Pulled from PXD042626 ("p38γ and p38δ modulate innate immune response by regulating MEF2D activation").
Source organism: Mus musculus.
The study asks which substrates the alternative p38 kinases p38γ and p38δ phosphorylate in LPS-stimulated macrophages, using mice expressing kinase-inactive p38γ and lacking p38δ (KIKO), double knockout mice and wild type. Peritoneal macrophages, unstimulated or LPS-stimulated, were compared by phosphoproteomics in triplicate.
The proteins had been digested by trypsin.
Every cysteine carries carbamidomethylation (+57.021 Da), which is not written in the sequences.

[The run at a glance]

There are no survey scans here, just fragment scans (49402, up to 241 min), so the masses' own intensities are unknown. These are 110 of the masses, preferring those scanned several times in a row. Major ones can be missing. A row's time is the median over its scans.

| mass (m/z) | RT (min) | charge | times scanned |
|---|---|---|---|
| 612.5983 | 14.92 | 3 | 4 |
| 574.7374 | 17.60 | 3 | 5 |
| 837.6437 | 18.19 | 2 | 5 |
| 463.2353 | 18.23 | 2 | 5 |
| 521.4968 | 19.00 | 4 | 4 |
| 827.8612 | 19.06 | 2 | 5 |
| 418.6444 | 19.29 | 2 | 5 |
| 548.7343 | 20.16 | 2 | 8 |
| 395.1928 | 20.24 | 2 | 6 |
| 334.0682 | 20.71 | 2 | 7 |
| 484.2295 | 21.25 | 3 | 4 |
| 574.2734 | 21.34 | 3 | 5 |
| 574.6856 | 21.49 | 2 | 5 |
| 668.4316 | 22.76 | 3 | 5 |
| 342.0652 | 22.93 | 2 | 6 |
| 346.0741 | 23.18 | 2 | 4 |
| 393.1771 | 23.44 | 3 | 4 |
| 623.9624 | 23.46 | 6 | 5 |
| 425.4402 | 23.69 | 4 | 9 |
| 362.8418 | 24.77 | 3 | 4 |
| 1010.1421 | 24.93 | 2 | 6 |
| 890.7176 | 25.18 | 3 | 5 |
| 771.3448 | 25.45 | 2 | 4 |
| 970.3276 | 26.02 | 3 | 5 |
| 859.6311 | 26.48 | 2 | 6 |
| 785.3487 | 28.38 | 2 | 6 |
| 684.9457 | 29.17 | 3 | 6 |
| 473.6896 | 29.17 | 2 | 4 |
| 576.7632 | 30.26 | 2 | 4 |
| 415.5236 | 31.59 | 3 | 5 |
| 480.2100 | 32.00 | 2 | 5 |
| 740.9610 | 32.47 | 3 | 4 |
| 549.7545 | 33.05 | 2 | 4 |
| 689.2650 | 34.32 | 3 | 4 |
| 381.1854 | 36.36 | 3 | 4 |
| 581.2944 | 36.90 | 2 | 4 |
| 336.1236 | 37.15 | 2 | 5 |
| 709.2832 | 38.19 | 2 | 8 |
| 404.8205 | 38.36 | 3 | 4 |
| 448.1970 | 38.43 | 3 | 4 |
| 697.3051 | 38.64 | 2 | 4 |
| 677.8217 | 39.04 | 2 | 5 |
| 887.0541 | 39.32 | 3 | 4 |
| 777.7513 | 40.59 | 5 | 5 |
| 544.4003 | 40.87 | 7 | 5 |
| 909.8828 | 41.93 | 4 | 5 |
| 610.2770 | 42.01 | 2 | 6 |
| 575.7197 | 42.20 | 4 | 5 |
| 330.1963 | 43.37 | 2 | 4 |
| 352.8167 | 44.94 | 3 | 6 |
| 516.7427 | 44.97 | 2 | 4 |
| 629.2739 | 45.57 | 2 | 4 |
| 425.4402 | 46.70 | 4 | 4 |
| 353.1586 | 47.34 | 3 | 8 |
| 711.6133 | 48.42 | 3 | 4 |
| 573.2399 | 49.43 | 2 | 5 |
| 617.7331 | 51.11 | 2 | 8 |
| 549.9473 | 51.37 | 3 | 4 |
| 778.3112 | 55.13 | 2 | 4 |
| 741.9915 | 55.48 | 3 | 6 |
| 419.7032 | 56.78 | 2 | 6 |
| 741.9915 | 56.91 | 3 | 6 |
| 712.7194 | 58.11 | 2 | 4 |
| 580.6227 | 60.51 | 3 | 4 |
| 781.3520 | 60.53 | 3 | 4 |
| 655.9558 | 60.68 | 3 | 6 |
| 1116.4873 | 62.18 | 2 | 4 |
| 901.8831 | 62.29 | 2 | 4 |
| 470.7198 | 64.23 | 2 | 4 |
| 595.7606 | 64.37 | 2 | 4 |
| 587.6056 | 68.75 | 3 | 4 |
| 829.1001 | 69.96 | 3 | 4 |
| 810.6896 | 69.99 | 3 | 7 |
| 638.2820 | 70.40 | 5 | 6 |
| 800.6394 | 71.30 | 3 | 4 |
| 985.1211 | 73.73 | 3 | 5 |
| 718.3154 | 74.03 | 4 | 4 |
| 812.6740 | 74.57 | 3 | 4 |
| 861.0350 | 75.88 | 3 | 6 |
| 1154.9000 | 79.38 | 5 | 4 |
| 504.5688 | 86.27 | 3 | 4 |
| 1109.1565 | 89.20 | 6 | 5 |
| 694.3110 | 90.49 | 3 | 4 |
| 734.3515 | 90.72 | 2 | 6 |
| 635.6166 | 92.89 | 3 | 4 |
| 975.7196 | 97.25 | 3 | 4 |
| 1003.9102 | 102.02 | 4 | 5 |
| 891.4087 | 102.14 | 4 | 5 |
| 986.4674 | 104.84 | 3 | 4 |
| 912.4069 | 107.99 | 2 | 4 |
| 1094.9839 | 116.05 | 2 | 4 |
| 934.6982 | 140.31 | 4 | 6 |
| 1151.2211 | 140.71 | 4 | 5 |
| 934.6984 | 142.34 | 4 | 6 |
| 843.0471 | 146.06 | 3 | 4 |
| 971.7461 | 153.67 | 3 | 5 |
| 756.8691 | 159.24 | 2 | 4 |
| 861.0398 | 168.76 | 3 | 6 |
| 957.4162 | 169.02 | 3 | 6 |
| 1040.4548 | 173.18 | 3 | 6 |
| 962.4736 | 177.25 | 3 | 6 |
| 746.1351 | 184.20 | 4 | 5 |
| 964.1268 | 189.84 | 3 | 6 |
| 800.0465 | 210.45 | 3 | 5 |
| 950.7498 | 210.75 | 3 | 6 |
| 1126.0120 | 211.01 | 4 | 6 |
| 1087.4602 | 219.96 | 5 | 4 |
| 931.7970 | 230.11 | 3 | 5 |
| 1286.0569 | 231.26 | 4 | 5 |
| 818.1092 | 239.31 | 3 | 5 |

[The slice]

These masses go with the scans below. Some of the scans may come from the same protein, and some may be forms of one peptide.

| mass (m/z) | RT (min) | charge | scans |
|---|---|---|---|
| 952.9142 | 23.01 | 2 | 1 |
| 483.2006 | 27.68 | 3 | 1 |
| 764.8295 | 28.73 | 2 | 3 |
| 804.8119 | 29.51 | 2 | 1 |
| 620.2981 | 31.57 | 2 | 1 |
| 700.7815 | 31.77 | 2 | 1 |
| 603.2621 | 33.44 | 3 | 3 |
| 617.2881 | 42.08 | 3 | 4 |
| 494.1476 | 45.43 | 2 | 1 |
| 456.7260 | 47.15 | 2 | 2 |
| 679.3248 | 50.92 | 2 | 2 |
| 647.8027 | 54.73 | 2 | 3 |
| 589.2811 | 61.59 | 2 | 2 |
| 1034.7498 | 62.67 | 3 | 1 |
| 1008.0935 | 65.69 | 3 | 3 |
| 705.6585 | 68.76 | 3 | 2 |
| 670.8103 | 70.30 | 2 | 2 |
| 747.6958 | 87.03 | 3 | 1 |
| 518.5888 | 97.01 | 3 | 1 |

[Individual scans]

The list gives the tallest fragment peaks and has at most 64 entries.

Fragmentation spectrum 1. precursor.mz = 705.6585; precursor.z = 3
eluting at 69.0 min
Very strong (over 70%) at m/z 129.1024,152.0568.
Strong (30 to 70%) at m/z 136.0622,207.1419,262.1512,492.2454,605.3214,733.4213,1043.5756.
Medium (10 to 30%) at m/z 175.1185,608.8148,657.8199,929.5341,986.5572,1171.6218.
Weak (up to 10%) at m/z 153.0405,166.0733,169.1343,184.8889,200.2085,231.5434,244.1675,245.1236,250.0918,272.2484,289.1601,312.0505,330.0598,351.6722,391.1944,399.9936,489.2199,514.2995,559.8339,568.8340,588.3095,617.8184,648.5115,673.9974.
Match: KMNDS(ph)NSSGAGGPVKITESR
ID confidence: 35%
Lower-ranked matches: KMNDSNS(ph)SGAGGPVKITESR, probability 30%; KMNDSNSS(ph)GAGGPVKITESR, probability 30%
Source protein: Ras-related protein Rab-8B (Rab8b, P61028)
Peak assignments, taking the likeliest candidate:
175.1185	y1
245.1236	y2-NH3
262.1512	y2
391.1944	y3
489.2199	b4
492.2454	y4
588.3095	y5-NH3
605.3214	y5
733.4213	y6
929.5341	y8
986.5572	y9
1043.5756	y10
1171.6218	y12

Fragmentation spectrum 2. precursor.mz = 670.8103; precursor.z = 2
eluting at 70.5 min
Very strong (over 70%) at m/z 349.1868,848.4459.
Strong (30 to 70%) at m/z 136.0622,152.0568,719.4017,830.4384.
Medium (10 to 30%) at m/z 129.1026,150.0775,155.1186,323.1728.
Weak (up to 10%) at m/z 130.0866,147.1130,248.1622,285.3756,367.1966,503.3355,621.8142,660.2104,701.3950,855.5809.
Match: (pyro)-QT(ph)SIETDRVTK
ID confidence: 70%
Lower-ranked matches: (pyro)-QTS(ph)IETDRVTK, probability 25%
Source protein: Rab5 GDP/GTP exchange factor (Rabgef1, Q9JM13)
Peak assignments, taking the likeliest candidate:
129.1026	y1-H2O
130.0866	y1-NH3
147.1130	y1
248.1622	y2
503.3355	y4
621.8142	precursor-H3PO4 2+
701.3950	y6-H2O
719.4017	y6
830.4384	y7-H2O
848.4459	y7

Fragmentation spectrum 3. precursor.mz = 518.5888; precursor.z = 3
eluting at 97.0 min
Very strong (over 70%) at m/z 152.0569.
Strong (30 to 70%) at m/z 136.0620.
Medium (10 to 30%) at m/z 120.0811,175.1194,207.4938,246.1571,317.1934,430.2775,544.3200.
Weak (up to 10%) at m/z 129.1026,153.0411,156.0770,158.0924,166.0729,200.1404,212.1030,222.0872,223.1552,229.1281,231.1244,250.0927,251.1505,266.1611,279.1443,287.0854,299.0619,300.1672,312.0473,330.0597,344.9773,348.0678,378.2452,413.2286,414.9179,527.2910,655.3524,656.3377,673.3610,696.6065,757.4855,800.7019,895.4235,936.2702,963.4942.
Match: KHLFS(ph)STENLAAR
ID confidence: 60%
Lower-ranked matches: KHLFSS(ph)TENLAAR, probability 35%; KHLFSST(ph)ENLAAR, probability 5%
Source protein: Rab11 family-interacting protein 1 (Rab11fip1, E9Q8L9)
Peak assignments, taking the likeliest candidate:
120.0811	imm F
158.0924	y1-NH3
175.1194	y1
229.1281	y2-NH3
246.1571	y2
266.1611	b2
300.1672	y3-NH3
317.1934	y3
430.2775	y4
527.2910	y5-NH3
544.3200	y5
655.3524	y6-H2O
656.3377	y6-NH3
673.3610	y6

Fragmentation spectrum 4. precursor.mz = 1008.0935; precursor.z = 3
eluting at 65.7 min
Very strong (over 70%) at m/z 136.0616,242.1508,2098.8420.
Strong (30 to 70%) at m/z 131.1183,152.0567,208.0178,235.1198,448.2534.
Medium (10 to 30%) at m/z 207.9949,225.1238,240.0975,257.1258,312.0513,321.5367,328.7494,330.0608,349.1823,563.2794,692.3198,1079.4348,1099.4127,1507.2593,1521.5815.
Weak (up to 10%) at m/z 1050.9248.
Match: IQQQAGTVPHS(ph)QEEDSQEEEEDVSSR
ID confidence: 50%
Lower-ranked matches: IQQQAGTVPHSQEEDS(ph)QEEEEDVSSR, probability 35%; none of these, probability 15%
Source protein: Transmembrane protein 51 (Tmem51, Q99LG1)
Peak assignments, taking the likeliest candidate:
225.1238	b2-NH3
235.1198	int(PH)
242.1508	b2
257.1258	int(QQ)
349.1823	y3
448.2534	y4
563.2794	y5
692.3198	y6
1079.4348	y9
1521.5815	y13-NH3
2098.8420	y18-H3PO4

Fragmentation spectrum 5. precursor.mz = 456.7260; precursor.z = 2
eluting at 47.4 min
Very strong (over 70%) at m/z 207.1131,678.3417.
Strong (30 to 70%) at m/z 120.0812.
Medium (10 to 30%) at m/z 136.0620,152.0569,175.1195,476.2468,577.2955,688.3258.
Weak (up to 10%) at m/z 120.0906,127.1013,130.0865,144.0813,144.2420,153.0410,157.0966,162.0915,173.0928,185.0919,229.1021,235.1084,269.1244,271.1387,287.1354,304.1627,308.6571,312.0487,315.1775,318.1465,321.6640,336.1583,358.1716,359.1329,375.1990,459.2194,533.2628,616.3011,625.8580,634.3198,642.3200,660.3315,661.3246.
Match: YATSVSER
ID confidence: 75%
Lower-ranked matches: none of these, probability 25%
Source protein: Rab11 family-interacting protein 1 (Rab11fip1, E9Q8L9), if the peptide is right
Peak assignments:
173.0928	int(AT)
175.1195	y1
207.1131	a2
235.1084	b2
287.1354	y2-NH3
304.1627	y2
318.1465	b3-H2O
336.1583	b3
577.2955	y5
660.3315	y6-H2O
678.3417	y6

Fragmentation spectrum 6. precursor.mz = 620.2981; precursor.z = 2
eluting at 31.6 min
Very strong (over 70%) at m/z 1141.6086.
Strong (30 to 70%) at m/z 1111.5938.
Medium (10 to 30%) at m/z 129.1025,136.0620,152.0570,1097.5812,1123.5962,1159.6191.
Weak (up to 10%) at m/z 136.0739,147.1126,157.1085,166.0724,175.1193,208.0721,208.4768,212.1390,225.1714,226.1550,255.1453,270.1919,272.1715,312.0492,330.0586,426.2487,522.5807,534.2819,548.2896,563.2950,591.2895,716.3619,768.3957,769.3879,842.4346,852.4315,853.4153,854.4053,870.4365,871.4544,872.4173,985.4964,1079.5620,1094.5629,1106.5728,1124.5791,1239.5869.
Match: RLSS(ph)TGGQTPR
ID confidence: 50%
Lower-ranked matches: RLS(ph)STGGQTPR, probability 30%; none of these, probability 20%
Source protein: Protein IWS1 homolog (Iws1, Q8C1D8)
Peak assignments, taking the likeliest candidate:
157.1085	y1-H2O
175.1193	y1
255.1453	y2-NH3
270.1919	b2
272.1715	y2
426.2487	b4-H3PO4
716.3619	y7
769.3879	b8-H3PO4
870.4365	b9-H3PO4
872.4173	y9-H3PO4
985.4964	y10-H3PO4
1239.5869	precursor

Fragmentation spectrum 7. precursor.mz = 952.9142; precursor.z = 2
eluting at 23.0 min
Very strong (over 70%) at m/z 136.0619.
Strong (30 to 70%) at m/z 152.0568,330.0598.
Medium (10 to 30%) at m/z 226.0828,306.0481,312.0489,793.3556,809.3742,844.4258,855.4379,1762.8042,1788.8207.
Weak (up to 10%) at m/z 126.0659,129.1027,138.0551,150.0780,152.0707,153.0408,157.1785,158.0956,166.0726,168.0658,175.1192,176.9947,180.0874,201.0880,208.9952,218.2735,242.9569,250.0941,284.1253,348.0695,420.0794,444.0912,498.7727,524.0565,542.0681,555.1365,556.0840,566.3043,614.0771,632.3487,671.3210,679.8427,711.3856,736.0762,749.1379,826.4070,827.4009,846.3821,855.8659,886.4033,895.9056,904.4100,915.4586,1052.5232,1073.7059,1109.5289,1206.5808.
Match: AET(ph)ETSPGHAPDRQNSK
ID confidence: 40%
Lower-ranked matches: AETET(ph)SPGHAPDRQNSK, probability 30%; AETETS(ph)PGHAPDRQNSK, probability 20%
Source protein: Transmembrane protein 51 (Tmem51, Q99LG1)
Peak assignments, taking the likeliest candidate:
129.1027	y1-H2O
201.0880	b2
284.1253	b3-H3PO4
632.3487	y5
826.4070	y7-H2O
827.4009	y7-NH3
844.4258	y7
915.4586	y8
1052.5232	y9
1109.5289	y10
1206.5808	y11

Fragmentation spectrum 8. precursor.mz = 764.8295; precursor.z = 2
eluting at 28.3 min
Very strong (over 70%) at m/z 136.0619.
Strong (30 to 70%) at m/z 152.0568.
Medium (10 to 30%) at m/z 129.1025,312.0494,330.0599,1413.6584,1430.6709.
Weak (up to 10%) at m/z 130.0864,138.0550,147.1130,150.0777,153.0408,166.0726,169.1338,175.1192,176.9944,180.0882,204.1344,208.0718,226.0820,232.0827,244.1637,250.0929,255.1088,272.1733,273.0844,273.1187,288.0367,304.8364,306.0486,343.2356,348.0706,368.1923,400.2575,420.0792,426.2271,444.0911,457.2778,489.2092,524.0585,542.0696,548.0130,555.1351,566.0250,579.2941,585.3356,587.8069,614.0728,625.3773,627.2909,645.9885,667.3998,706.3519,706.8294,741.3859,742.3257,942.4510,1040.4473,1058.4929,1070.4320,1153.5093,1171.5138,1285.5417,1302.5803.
Match: KMNDSNSS(ph)GAGGPVK
ID confidence: 40%
Lower-ranked matches: KMNDSNS(ph)SGAGGPVK, probability 35%; KMNDS(ph)NSSGAGGPVK, probability 10%
Source protein: Ras-related protein Rab-8B (Rab8b, P61028)
Peak assignments, taking the likeliest candidate:
129.1025	y1-H2O
130.0864	y1-NH3
147.1130	y1
343.2356	y3
400.2575	y4
457.2778	y5
489.2092	b4
585.3356	y7
741.3859	y9-H3PO4
942.4510	y11-H3PO4
1040.4473	y11
1302.5803	y14-H3PO4

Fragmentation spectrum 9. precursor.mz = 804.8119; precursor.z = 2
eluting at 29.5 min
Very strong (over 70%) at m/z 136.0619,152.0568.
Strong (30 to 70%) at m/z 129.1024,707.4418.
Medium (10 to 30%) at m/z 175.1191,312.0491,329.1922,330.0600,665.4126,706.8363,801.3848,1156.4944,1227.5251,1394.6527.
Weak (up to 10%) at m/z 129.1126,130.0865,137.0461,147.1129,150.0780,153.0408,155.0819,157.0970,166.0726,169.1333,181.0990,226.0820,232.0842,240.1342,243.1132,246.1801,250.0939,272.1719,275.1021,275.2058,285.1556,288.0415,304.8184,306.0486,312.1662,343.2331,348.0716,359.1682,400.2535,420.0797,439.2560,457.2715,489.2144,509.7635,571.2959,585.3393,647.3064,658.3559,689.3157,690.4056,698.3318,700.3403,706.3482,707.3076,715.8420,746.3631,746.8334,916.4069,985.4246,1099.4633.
Match: KMNDS(ph)NSS(ph)GAGGPVK
ID confidence: 35%
Lower-ranked matches: KMNDS(ph)NS(ph)SGAGGPVK, probability 35%; KMNDSNS(ph)S(ph)GAGGPVK, probability 20%
Source protein: Ras-related protein Rab-8B (Rab8b, P61028)
Peak assignments, taking the likeliest candidate:
129.1024	y1-H2O
130.0865	y1-NH3
147.1129	y1
243.1132	b2-NH3
246.1801	y2
343.2331	y3
400.2535	y4
457.2715	y5
489.2144	b4
585.3393	y7

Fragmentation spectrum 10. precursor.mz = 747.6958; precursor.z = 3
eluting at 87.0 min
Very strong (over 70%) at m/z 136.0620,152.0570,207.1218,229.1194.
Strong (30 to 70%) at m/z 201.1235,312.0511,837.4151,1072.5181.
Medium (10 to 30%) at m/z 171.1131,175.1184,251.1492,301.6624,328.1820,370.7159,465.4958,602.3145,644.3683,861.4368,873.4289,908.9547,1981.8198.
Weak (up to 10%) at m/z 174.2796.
Match: VEVAAPAHRGT(ph)PDTDLEVQR
ID confidence: 90%
Source protein: Ataxin-1-like (Atxn1l, P0C7T6)
Peak assignments:
175.1184	y1
201.1235	a2
229.1194	b2
328.1820	b3
644.3683	y5
837.4151	y15-H3PO4 2+
1072.5181	y9

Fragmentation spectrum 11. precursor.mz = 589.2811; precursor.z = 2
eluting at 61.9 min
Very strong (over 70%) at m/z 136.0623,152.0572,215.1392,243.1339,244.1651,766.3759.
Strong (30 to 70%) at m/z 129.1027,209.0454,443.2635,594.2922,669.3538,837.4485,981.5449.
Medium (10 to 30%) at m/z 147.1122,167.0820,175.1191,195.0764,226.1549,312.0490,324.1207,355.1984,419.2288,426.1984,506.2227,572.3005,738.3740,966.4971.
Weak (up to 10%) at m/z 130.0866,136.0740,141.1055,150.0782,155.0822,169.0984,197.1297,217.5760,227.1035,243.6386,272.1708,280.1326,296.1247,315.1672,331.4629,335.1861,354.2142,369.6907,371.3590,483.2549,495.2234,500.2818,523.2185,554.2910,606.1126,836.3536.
Match: LEVS(ph)PEAQPK
ID confidence: 99%
Source protein: Rab11 family-interacting protein 1 (Rab11fip1, E9Q8L9)
Peak assignments:
129.1027	y1-H2O
130.0866	y1-NH3
147.1122	y1
215.1392	a2
226.1549	y2-H2O
227.1035	int(PE)
243.1339	b2
244.1651	y2
335.1861	y6 2+
354.2142	y3-H2O
355.1984	y3-NH3
369.6907	y7-H3PO4 2+
419.2288	y8-H3PO4 2+
426.1984	int(PEAQ)
443.2635	y4
554.2910	y5-H2O
572.3005	y5
669.3538	y6
738.3740	y7-H3PO4
836.3536	y7
837.4485	y8-H3PO4
966.4971	y9-H3PO4

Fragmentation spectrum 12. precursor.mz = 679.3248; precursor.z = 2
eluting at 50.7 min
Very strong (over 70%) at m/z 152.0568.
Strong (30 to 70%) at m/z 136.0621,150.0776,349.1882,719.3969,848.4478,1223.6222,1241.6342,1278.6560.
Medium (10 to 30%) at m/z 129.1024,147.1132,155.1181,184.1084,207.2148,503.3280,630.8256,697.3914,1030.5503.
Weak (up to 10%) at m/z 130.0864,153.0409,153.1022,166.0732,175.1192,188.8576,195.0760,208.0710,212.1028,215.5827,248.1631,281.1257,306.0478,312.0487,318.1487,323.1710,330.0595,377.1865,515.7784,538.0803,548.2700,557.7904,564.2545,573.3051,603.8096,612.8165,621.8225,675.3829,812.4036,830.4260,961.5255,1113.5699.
Match: QTS(ph)IETDRVTK
ID confidence: 90%
Lower-ranked matches: QT(ph)SIETDRVTK, probability 5%
Source protein: Rab5 GDP/GTP exchange factor (Rabgef1, Q9JM13)
Peak assignments, taking the likeliest candidate:
129.1024	y1-H2O
130.0864	y1-NH3
147.1132	y1
212.1028	b2-H2O
248.1631	y2
503.3280	y4
515.7784	y9-H3PO4 2+
719.3969	y6
830.4260	y7-H2O
848.4478	y7
961.5255	y8
1030.5503	y9-H3PO4
1113.5699	b10-H3PO4

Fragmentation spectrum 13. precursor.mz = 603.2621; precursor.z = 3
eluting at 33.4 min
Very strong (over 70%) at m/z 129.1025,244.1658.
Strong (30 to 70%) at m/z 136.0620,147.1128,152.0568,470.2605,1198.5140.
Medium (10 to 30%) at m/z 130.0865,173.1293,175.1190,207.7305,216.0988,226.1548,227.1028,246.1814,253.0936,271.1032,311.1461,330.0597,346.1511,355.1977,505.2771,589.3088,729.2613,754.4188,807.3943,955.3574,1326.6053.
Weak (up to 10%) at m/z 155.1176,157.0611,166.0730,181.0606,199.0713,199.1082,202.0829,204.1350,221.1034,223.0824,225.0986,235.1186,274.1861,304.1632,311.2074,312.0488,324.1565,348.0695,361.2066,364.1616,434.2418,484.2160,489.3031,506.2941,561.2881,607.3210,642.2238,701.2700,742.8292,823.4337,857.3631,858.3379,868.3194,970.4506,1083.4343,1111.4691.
Match: NSS(ph)IKSGSCAEHPEPK
ID confidence: 85%
Lower-ranked matches: NS(ph)SIKSGSCAEHPEPK, probability 15%
Source protein: Ras association (RalGDS/AF-6) and pleckstrin homology domains 1 (Raph1, F2Z3U3)
Peak assignments, taking the likeliest candidate:
129.1025	y1-H2O
130.0865	y1-NH3
147.1128	y1
202.0829	b2
226.1548	y2-H2O
244.1658	y2
271.1032	b3-H3PO4
304.1632	y5 2+
324.1565	int(PEP)
346.1511	int(EHP-H2O)
355.1977	y3-H2O
364.1616	int(EHP)
470.2605	y4
484.2160	y8 2+
589.3088	y5-H2O
607.3210	y5
807.3943	y7
1111.4691	y10
1198.5140	y11
1326.6053	y12

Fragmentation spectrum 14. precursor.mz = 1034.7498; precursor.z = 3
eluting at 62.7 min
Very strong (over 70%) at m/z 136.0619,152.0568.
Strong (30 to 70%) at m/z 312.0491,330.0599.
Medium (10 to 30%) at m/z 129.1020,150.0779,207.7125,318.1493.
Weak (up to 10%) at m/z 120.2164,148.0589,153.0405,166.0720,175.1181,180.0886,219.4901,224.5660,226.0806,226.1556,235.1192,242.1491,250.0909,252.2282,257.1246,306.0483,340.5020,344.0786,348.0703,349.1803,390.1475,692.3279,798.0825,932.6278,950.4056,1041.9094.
Match: IQQQAGT(ph)VPHSQEEDS(ph)QEEEEDVSSR
ID confidence: 25%
Lower-ranked matches: IQQQAGTVPHS(ph)QEEDS(ph)QEEEEDVSSR, probability 20%; IQQQAGT(ph)VPHS(ph)QEEDSQEEEEDVSSR, probability 10%; none of these, probability 45%
Source protein: Transmembrane protein 51 (Tmem51, Q99LG1), if the peptide is right
Peak assignments, taking the likeliest candidate:
175.1181	y1
242.1491	b2
349.1803	y3
692.3279	y6
950.4056	y8

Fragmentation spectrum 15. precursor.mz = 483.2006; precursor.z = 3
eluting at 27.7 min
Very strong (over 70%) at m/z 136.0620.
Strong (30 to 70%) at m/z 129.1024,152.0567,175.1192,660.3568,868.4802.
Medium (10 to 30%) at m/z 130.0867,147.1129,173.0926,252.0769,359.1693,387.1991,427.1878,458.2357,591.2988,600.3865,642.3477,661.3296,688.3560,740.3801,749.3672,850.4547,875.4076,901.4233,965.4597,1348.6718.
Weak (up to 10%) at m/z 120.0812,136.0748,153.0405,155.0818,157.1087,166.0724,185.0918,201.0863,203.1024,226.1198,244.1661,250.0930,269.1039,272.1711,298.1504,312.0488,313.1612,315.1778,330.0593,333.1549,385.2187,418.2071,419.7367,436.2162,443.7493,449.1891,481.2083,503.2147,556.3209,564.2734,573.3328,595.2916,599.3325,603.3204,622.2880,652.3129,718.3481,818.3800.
Match: AETETS(ph)PGHAPDR
ID confidence: 80%
Lower-ranked matches: AET(ph)ETSPGHAPDR, probability 10%; AETET(ph)SPGHAPDR, probability 5%
Source protein: Transmembrane protein 51 (Tmem51, Q99LG1)
Peak assignments, taking the likeliest candidate:
157.1087	y1-H2O
173.0926	a2
175.1192	y1
201.0863	b2
298.1504	y5 2+
387.1991	y3
458.2357	y4
595.2916	y5
652.3129	y6
749.3672	y7
818.3800	y8-H3PO4

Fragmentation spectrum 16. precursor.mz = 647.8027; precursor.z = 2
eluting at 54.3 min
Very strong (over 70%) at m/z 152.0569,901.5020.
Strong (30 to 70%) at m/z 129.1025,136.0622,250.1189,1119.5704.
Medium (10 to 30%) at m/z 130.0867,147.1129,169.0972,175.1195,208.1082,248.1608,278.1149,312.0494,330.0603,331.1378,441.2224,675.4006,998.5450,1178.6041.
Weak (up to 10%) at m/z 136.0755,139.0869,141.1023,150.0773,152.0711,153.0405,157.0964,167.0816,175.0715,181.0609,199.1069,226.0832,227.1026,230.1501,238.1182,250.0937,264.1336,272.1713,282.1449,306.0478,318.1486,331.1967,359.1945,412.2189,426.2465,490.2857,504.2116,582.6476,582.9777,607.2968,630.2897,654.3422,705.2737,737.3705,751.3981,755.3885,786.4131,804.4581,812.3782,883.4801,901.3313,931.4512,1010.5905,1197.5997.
Match: (ac)-SS(ph)PPEGKLETK
ID confidence: 75%
Lower-ranked matches: (ac)-S(ph)SPPEGKLETK, probability 25%
Source protein: Death-associated protein 1 (Dap, Q91XC8)
Peak assignments, taking the likeliest candidate:
129.1025	y1-H2O
130.0867	y1-NH3
147.1129	y1
230.1501	y2-H2O
248.1608	y2
359.1945	y3-H2O
412.2189	int(PEGK)
490.2857	y4
654.3422	int(PEGKLE)
675.4006	y6
804.4581	y7
883.4801	y8-H2O
901.5020	y8
998.5450	y9

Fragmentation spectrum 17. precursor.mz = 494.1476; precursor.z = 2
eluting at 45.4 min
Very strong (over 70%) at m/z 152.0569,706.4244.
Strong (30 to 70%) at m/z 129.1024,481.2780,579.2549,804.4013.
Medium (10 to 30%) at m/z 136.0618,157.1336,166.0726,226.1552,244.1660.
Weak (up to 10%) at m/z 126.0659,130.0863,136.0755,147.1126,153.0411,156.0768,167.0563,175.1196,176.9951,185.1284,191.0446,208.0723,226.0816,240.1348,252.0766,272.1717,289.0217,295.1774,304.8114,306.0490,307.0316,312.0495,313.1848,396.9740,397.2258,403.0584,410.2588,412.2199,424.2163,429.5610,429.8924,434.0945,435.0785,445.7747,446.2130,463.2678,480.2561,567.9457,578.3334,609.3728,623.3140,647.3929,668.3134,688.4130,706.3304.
Match: no reliable match

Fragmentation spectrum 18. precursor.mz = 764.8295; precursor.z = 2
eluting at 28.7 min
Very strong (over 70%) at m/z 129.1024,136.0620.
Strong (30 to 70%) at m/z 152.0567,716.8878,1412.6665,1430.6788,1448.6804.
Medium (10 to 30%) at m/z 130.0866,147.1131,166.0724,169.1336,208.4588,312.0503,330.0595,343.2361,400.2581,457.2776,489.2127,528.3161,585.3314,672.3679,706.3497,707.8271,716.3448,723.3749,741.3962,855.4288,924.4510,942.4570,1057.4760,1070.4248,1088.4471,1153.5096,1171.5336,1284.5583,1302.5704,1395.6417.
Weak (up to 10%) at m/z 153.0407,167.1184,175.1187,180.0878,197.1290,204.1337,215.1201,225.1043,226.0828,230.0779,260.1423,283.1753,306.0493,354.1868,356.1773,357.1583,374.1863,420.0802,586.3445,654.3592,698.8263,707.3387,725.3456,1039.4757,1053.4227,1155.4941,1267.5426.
Match: KMNDSNS(ph)SGAGGPVK
ID confidence: 80%
Lower-ranked matches: KMNDSNSS(ph)GAGGPVK, probability 15%
Source protein: Ras-related protein Rab-8B (Rab8b, P61028)
Peak assignments, taking the likeliest candidate:
129.1024	y1-H2O
130.0866	y1-NH3
147.1131	y1
260.1423	b2
343.2361	y3
356.1773	b3-H2O
357.1583	b3-NH3
374.1863	b3
400.2581	y4
457.2776	y5
489.2127	b4
528.3161	y6
585.3314	y7
654.3592	y8-H2O
672.3679	y8
741.3962	y9-H3PO4
855.4288	y10-H3PO4
942.4570	y11-H3PO4
1088.4471	b12-H3PO4
1171.5336	y13-H3PO4
1284.5583	b14-H3PO4
1302.5704	y14-H3PO4

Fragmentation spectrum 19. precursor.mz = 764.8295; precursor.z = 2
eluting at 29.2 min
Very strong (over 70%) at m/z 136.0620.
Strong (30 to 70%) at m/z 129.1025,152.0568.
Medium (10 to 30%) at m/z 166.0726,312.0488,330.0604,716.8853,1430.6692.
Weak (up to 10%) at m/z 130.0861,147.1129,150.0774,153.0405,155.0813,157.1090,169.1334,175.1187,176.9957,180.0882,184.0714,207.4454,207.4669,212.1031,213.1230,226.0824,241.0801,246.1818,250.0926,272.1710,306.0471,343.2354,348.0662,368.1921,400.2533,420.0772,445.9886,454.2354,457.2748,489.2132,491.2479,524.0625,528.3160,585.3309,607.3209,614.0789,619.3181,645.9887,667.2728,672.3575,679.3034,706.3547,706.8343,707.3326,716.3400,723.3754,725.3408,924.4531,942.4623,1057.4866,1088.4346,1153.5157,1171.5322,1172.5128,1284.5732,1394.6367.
Match: KMNDSNS(ph)SGAGGPVK
ID confidence: 45%
Lower-ranked matches: KMNDS(ph)NSSGAGGPVK, probability 40%; KMNDSNSS(ph)GAGGPVK, probability 10%
Source protein: Ras-related protein Rab-8B (Rab8b, P61028)
Peak assignments, taking the likeliest candidate:
129.1025	y1-H2O
130.0861	y1-NH3
147.1129	y1
246.1818	y2
343.2354	y3
400.2533	y4
457.2748	y5
489.2132	b4
528.3160	y6
585.3309	y7
672.3575	y8
942.4623	y11-H3PO4
1057.4866	y12-H3PO4
1088.4346	b12-H3PO4
1171.5322	y13-H3PO4
1284.5732	b14-H3PO4

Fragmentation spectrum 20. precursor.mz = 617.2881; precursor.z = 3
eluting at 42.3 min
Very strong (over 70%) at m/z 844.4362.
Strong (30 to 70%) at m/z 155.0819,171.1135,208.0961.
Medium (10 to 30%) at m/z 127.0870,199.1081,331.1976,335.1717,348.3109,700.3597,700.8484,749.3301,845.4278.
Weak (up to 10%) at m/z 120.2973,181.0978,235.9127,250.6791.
Match: PGPTPSGTNVGSSGRS(ph)PSK
ID confidence: 60%
Lower-ranked matches: PGPTPSGTNVGS(ph)SGRSPSK, probability 15%; PGPTPSGTNVGSS(ph)GRSPSK, probability 15%; none of these, probability 10%
Source protein: Protein transport protein Sec61 subunit beta (Sec61b, Q9CQS8)
Peak assignments, taking the likeliest candidate:
127.0870	a2
155.0819	b2
171.1135	int(PT-CO)
181.0978	int(PT-H2O)
199.1081	int(PT)
331.1976	y3
335.1717	b4-H2O
700.3597	y7-H3PO4
749.3301	y15 2+
844.4362	y9-H3PO4

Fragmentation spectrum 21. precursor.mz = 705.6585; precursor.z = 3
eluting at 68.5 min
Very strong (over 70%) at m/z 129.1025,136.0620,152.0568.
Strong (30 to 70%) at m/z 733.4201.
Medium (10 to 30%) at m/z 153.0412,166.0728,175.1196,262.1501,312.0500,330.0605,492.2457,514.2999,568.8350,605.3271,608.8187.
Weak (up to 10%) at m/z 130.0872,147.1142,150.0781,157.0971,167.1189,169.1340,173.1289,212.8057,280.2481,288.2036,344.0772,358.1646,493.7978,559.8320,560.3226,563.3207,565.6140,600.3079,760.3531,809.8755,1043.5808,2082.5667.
Match: KMNDSNS(ph)SGAGGPVKITESR
ID confidence: 30%
Lower-ranked matches: KMNDSNSS(ph)GAGGPVKITESR, probability 30%; KMNDS(ph)NSSGAGGPVKITESR, probability 30%
Source protein: Ras-related protein Rab-8B (Rab8b, P61028)
Peak assignments, taking the likeliest candidate:
175.1196	y1
262.1501	y2
492.2457	y4
605.3271	y5
733.4201	y6
1043.5808	y10

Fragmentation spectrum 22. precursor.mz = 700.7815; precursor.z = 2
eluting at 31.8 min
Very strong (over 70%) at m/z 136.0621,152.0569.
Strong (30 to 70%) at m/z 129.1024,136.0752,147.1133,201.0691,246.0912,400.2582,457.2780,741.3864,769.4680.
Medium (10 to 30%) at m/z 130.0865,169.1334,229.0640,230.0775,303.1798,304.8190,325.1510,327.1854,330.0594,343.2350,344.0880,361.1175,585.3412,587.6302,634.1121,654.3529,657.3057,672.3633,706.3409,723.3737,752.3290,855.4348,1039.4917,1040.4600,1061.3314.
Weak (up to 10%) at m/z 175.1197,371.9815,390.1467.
Match: MNDSNSS(ph)GAGGPVK
ID confidence: 80%
Lower-ranked matches: MNDSNS(ph)SGAGGPVK, probability 15%
Source protein: Ras-related protein Rab-8B (Rab8b, P61028)
Peak assignments, taking the likeliest candidate:
129.1024	y1-H2O
130.0865	y1-NH3
147.1133	y1
229.0640	b2-NH3
246.0912	b2
343.2350	y3
344.0880	b3-NH3
361.1175	b3
400.2582	y4
457.2780	y5
585.3412	y7
654.3529	y8-H3PO4
741.3864	y9-H3PO4
752.3290	y8
855.4348	y10-H3PO4
1040.4600	y11

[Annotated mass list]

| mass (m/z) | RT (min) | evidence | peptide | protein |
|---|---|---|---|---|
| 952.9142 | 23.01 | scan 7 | AET(ph)ETSPGHAPDRQNSK (site uncertain) | Tmem51 |
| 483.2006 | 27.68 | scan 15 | AETETS(ph)PGHAPDR (site uncertain) | Tmem51 |
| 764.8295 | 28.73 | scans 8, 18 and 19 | KMNDSNS(ph)SGAGGPVK (site uncertain) | Rab8b |
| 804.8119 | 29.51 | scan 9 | KMNDS(ph)NSS(ph)GAGGPVK (site uncertain) | Rab8b |
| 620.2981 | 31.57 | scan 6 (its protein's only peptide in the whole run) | RLSS(ph)TGGQTPR (site uncertain) | Iws1 (rests on one peptide) |
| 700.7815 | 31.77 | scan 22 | MNDSNSS(ph)GAGGPVK (site uncertain) | Rab8b |
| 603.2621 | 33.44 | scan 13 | NSS(ph)IKSGSCAEHPEPK (site uncertain) | Raph1 |
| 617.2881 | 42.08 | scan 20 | PGPTPSGTNVGSSGRS(ph)PSK (site uncertain) | Sec61b |
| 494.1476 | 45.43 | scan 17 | no label | - |
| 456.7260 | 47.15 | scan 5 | YATSVSER (uncertain) | Rab11fip1, if the peptide is right |
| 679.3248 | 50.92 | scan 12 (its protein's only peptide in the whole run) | QTS(ph)IETDRVTK (site uncertain) | Rabgef1 (rests on one peptide) |
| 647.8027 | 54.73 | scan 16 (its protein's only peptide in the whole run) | (ac)-SS(ph)PPEGKLETK (site uncertain) | Dap (rests on one peptide) |
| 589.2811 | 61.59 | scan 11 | LEVS(ph)PEAQPK | Rab11fip1 |
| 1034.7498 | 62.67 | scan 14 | IQQQAGT(ph)VPHSQEEDS(ph)QEEEEDVSSR (only a guess) | Tmem51, if the peptide is right |
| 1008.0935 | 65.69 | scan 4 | IQQQAGTVPHS(ph)QEEDSQEEEEDVSSR (site uncertain) | Tmem51 |
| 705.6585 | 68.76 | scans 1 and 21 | KMNDS(ph)NSSGAGGPVKITESR (site uncertain) | Rab8b |
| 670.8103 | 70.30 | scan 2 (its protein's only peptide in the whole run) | (pyro)-QT(ph)SIETDRVTK (site uncertain) | Rabgef1 (rests on one peptide) |
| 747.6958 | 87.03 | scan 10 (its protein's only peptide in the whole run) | VEVAAPAHRGT(ph)PDTDLEVQR | Atxn1l (rests on one peptide) |
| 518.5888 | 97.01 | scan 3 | KHLFS(ph)STENLAAR (site uncertain) | Rab11fip1 |

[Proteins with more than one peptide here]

- Scans 1, 8, 9, 18, 19, 21 and 22: 3 peptides of Ras-related protein Rab-8B (Rab8b, P61028). These scans cover residues 176-195 of its 207 residues.
- Scans 3 and 11: 2 peptides of Rab11 family-interacting protein 1 (Rab11fip1, E9Q8L9). These scans cover residues 353-365 and 538-547 of its 1166 residues. Scan 5 may belong here too.
- Scans 4, 7 and 15: 3 peptides of Transmembrane protein 51 (Tmem51, Q99LG1). These scans cover residues 99-124 and 173-189 of its 249 residues. Scan 14 may belong here too.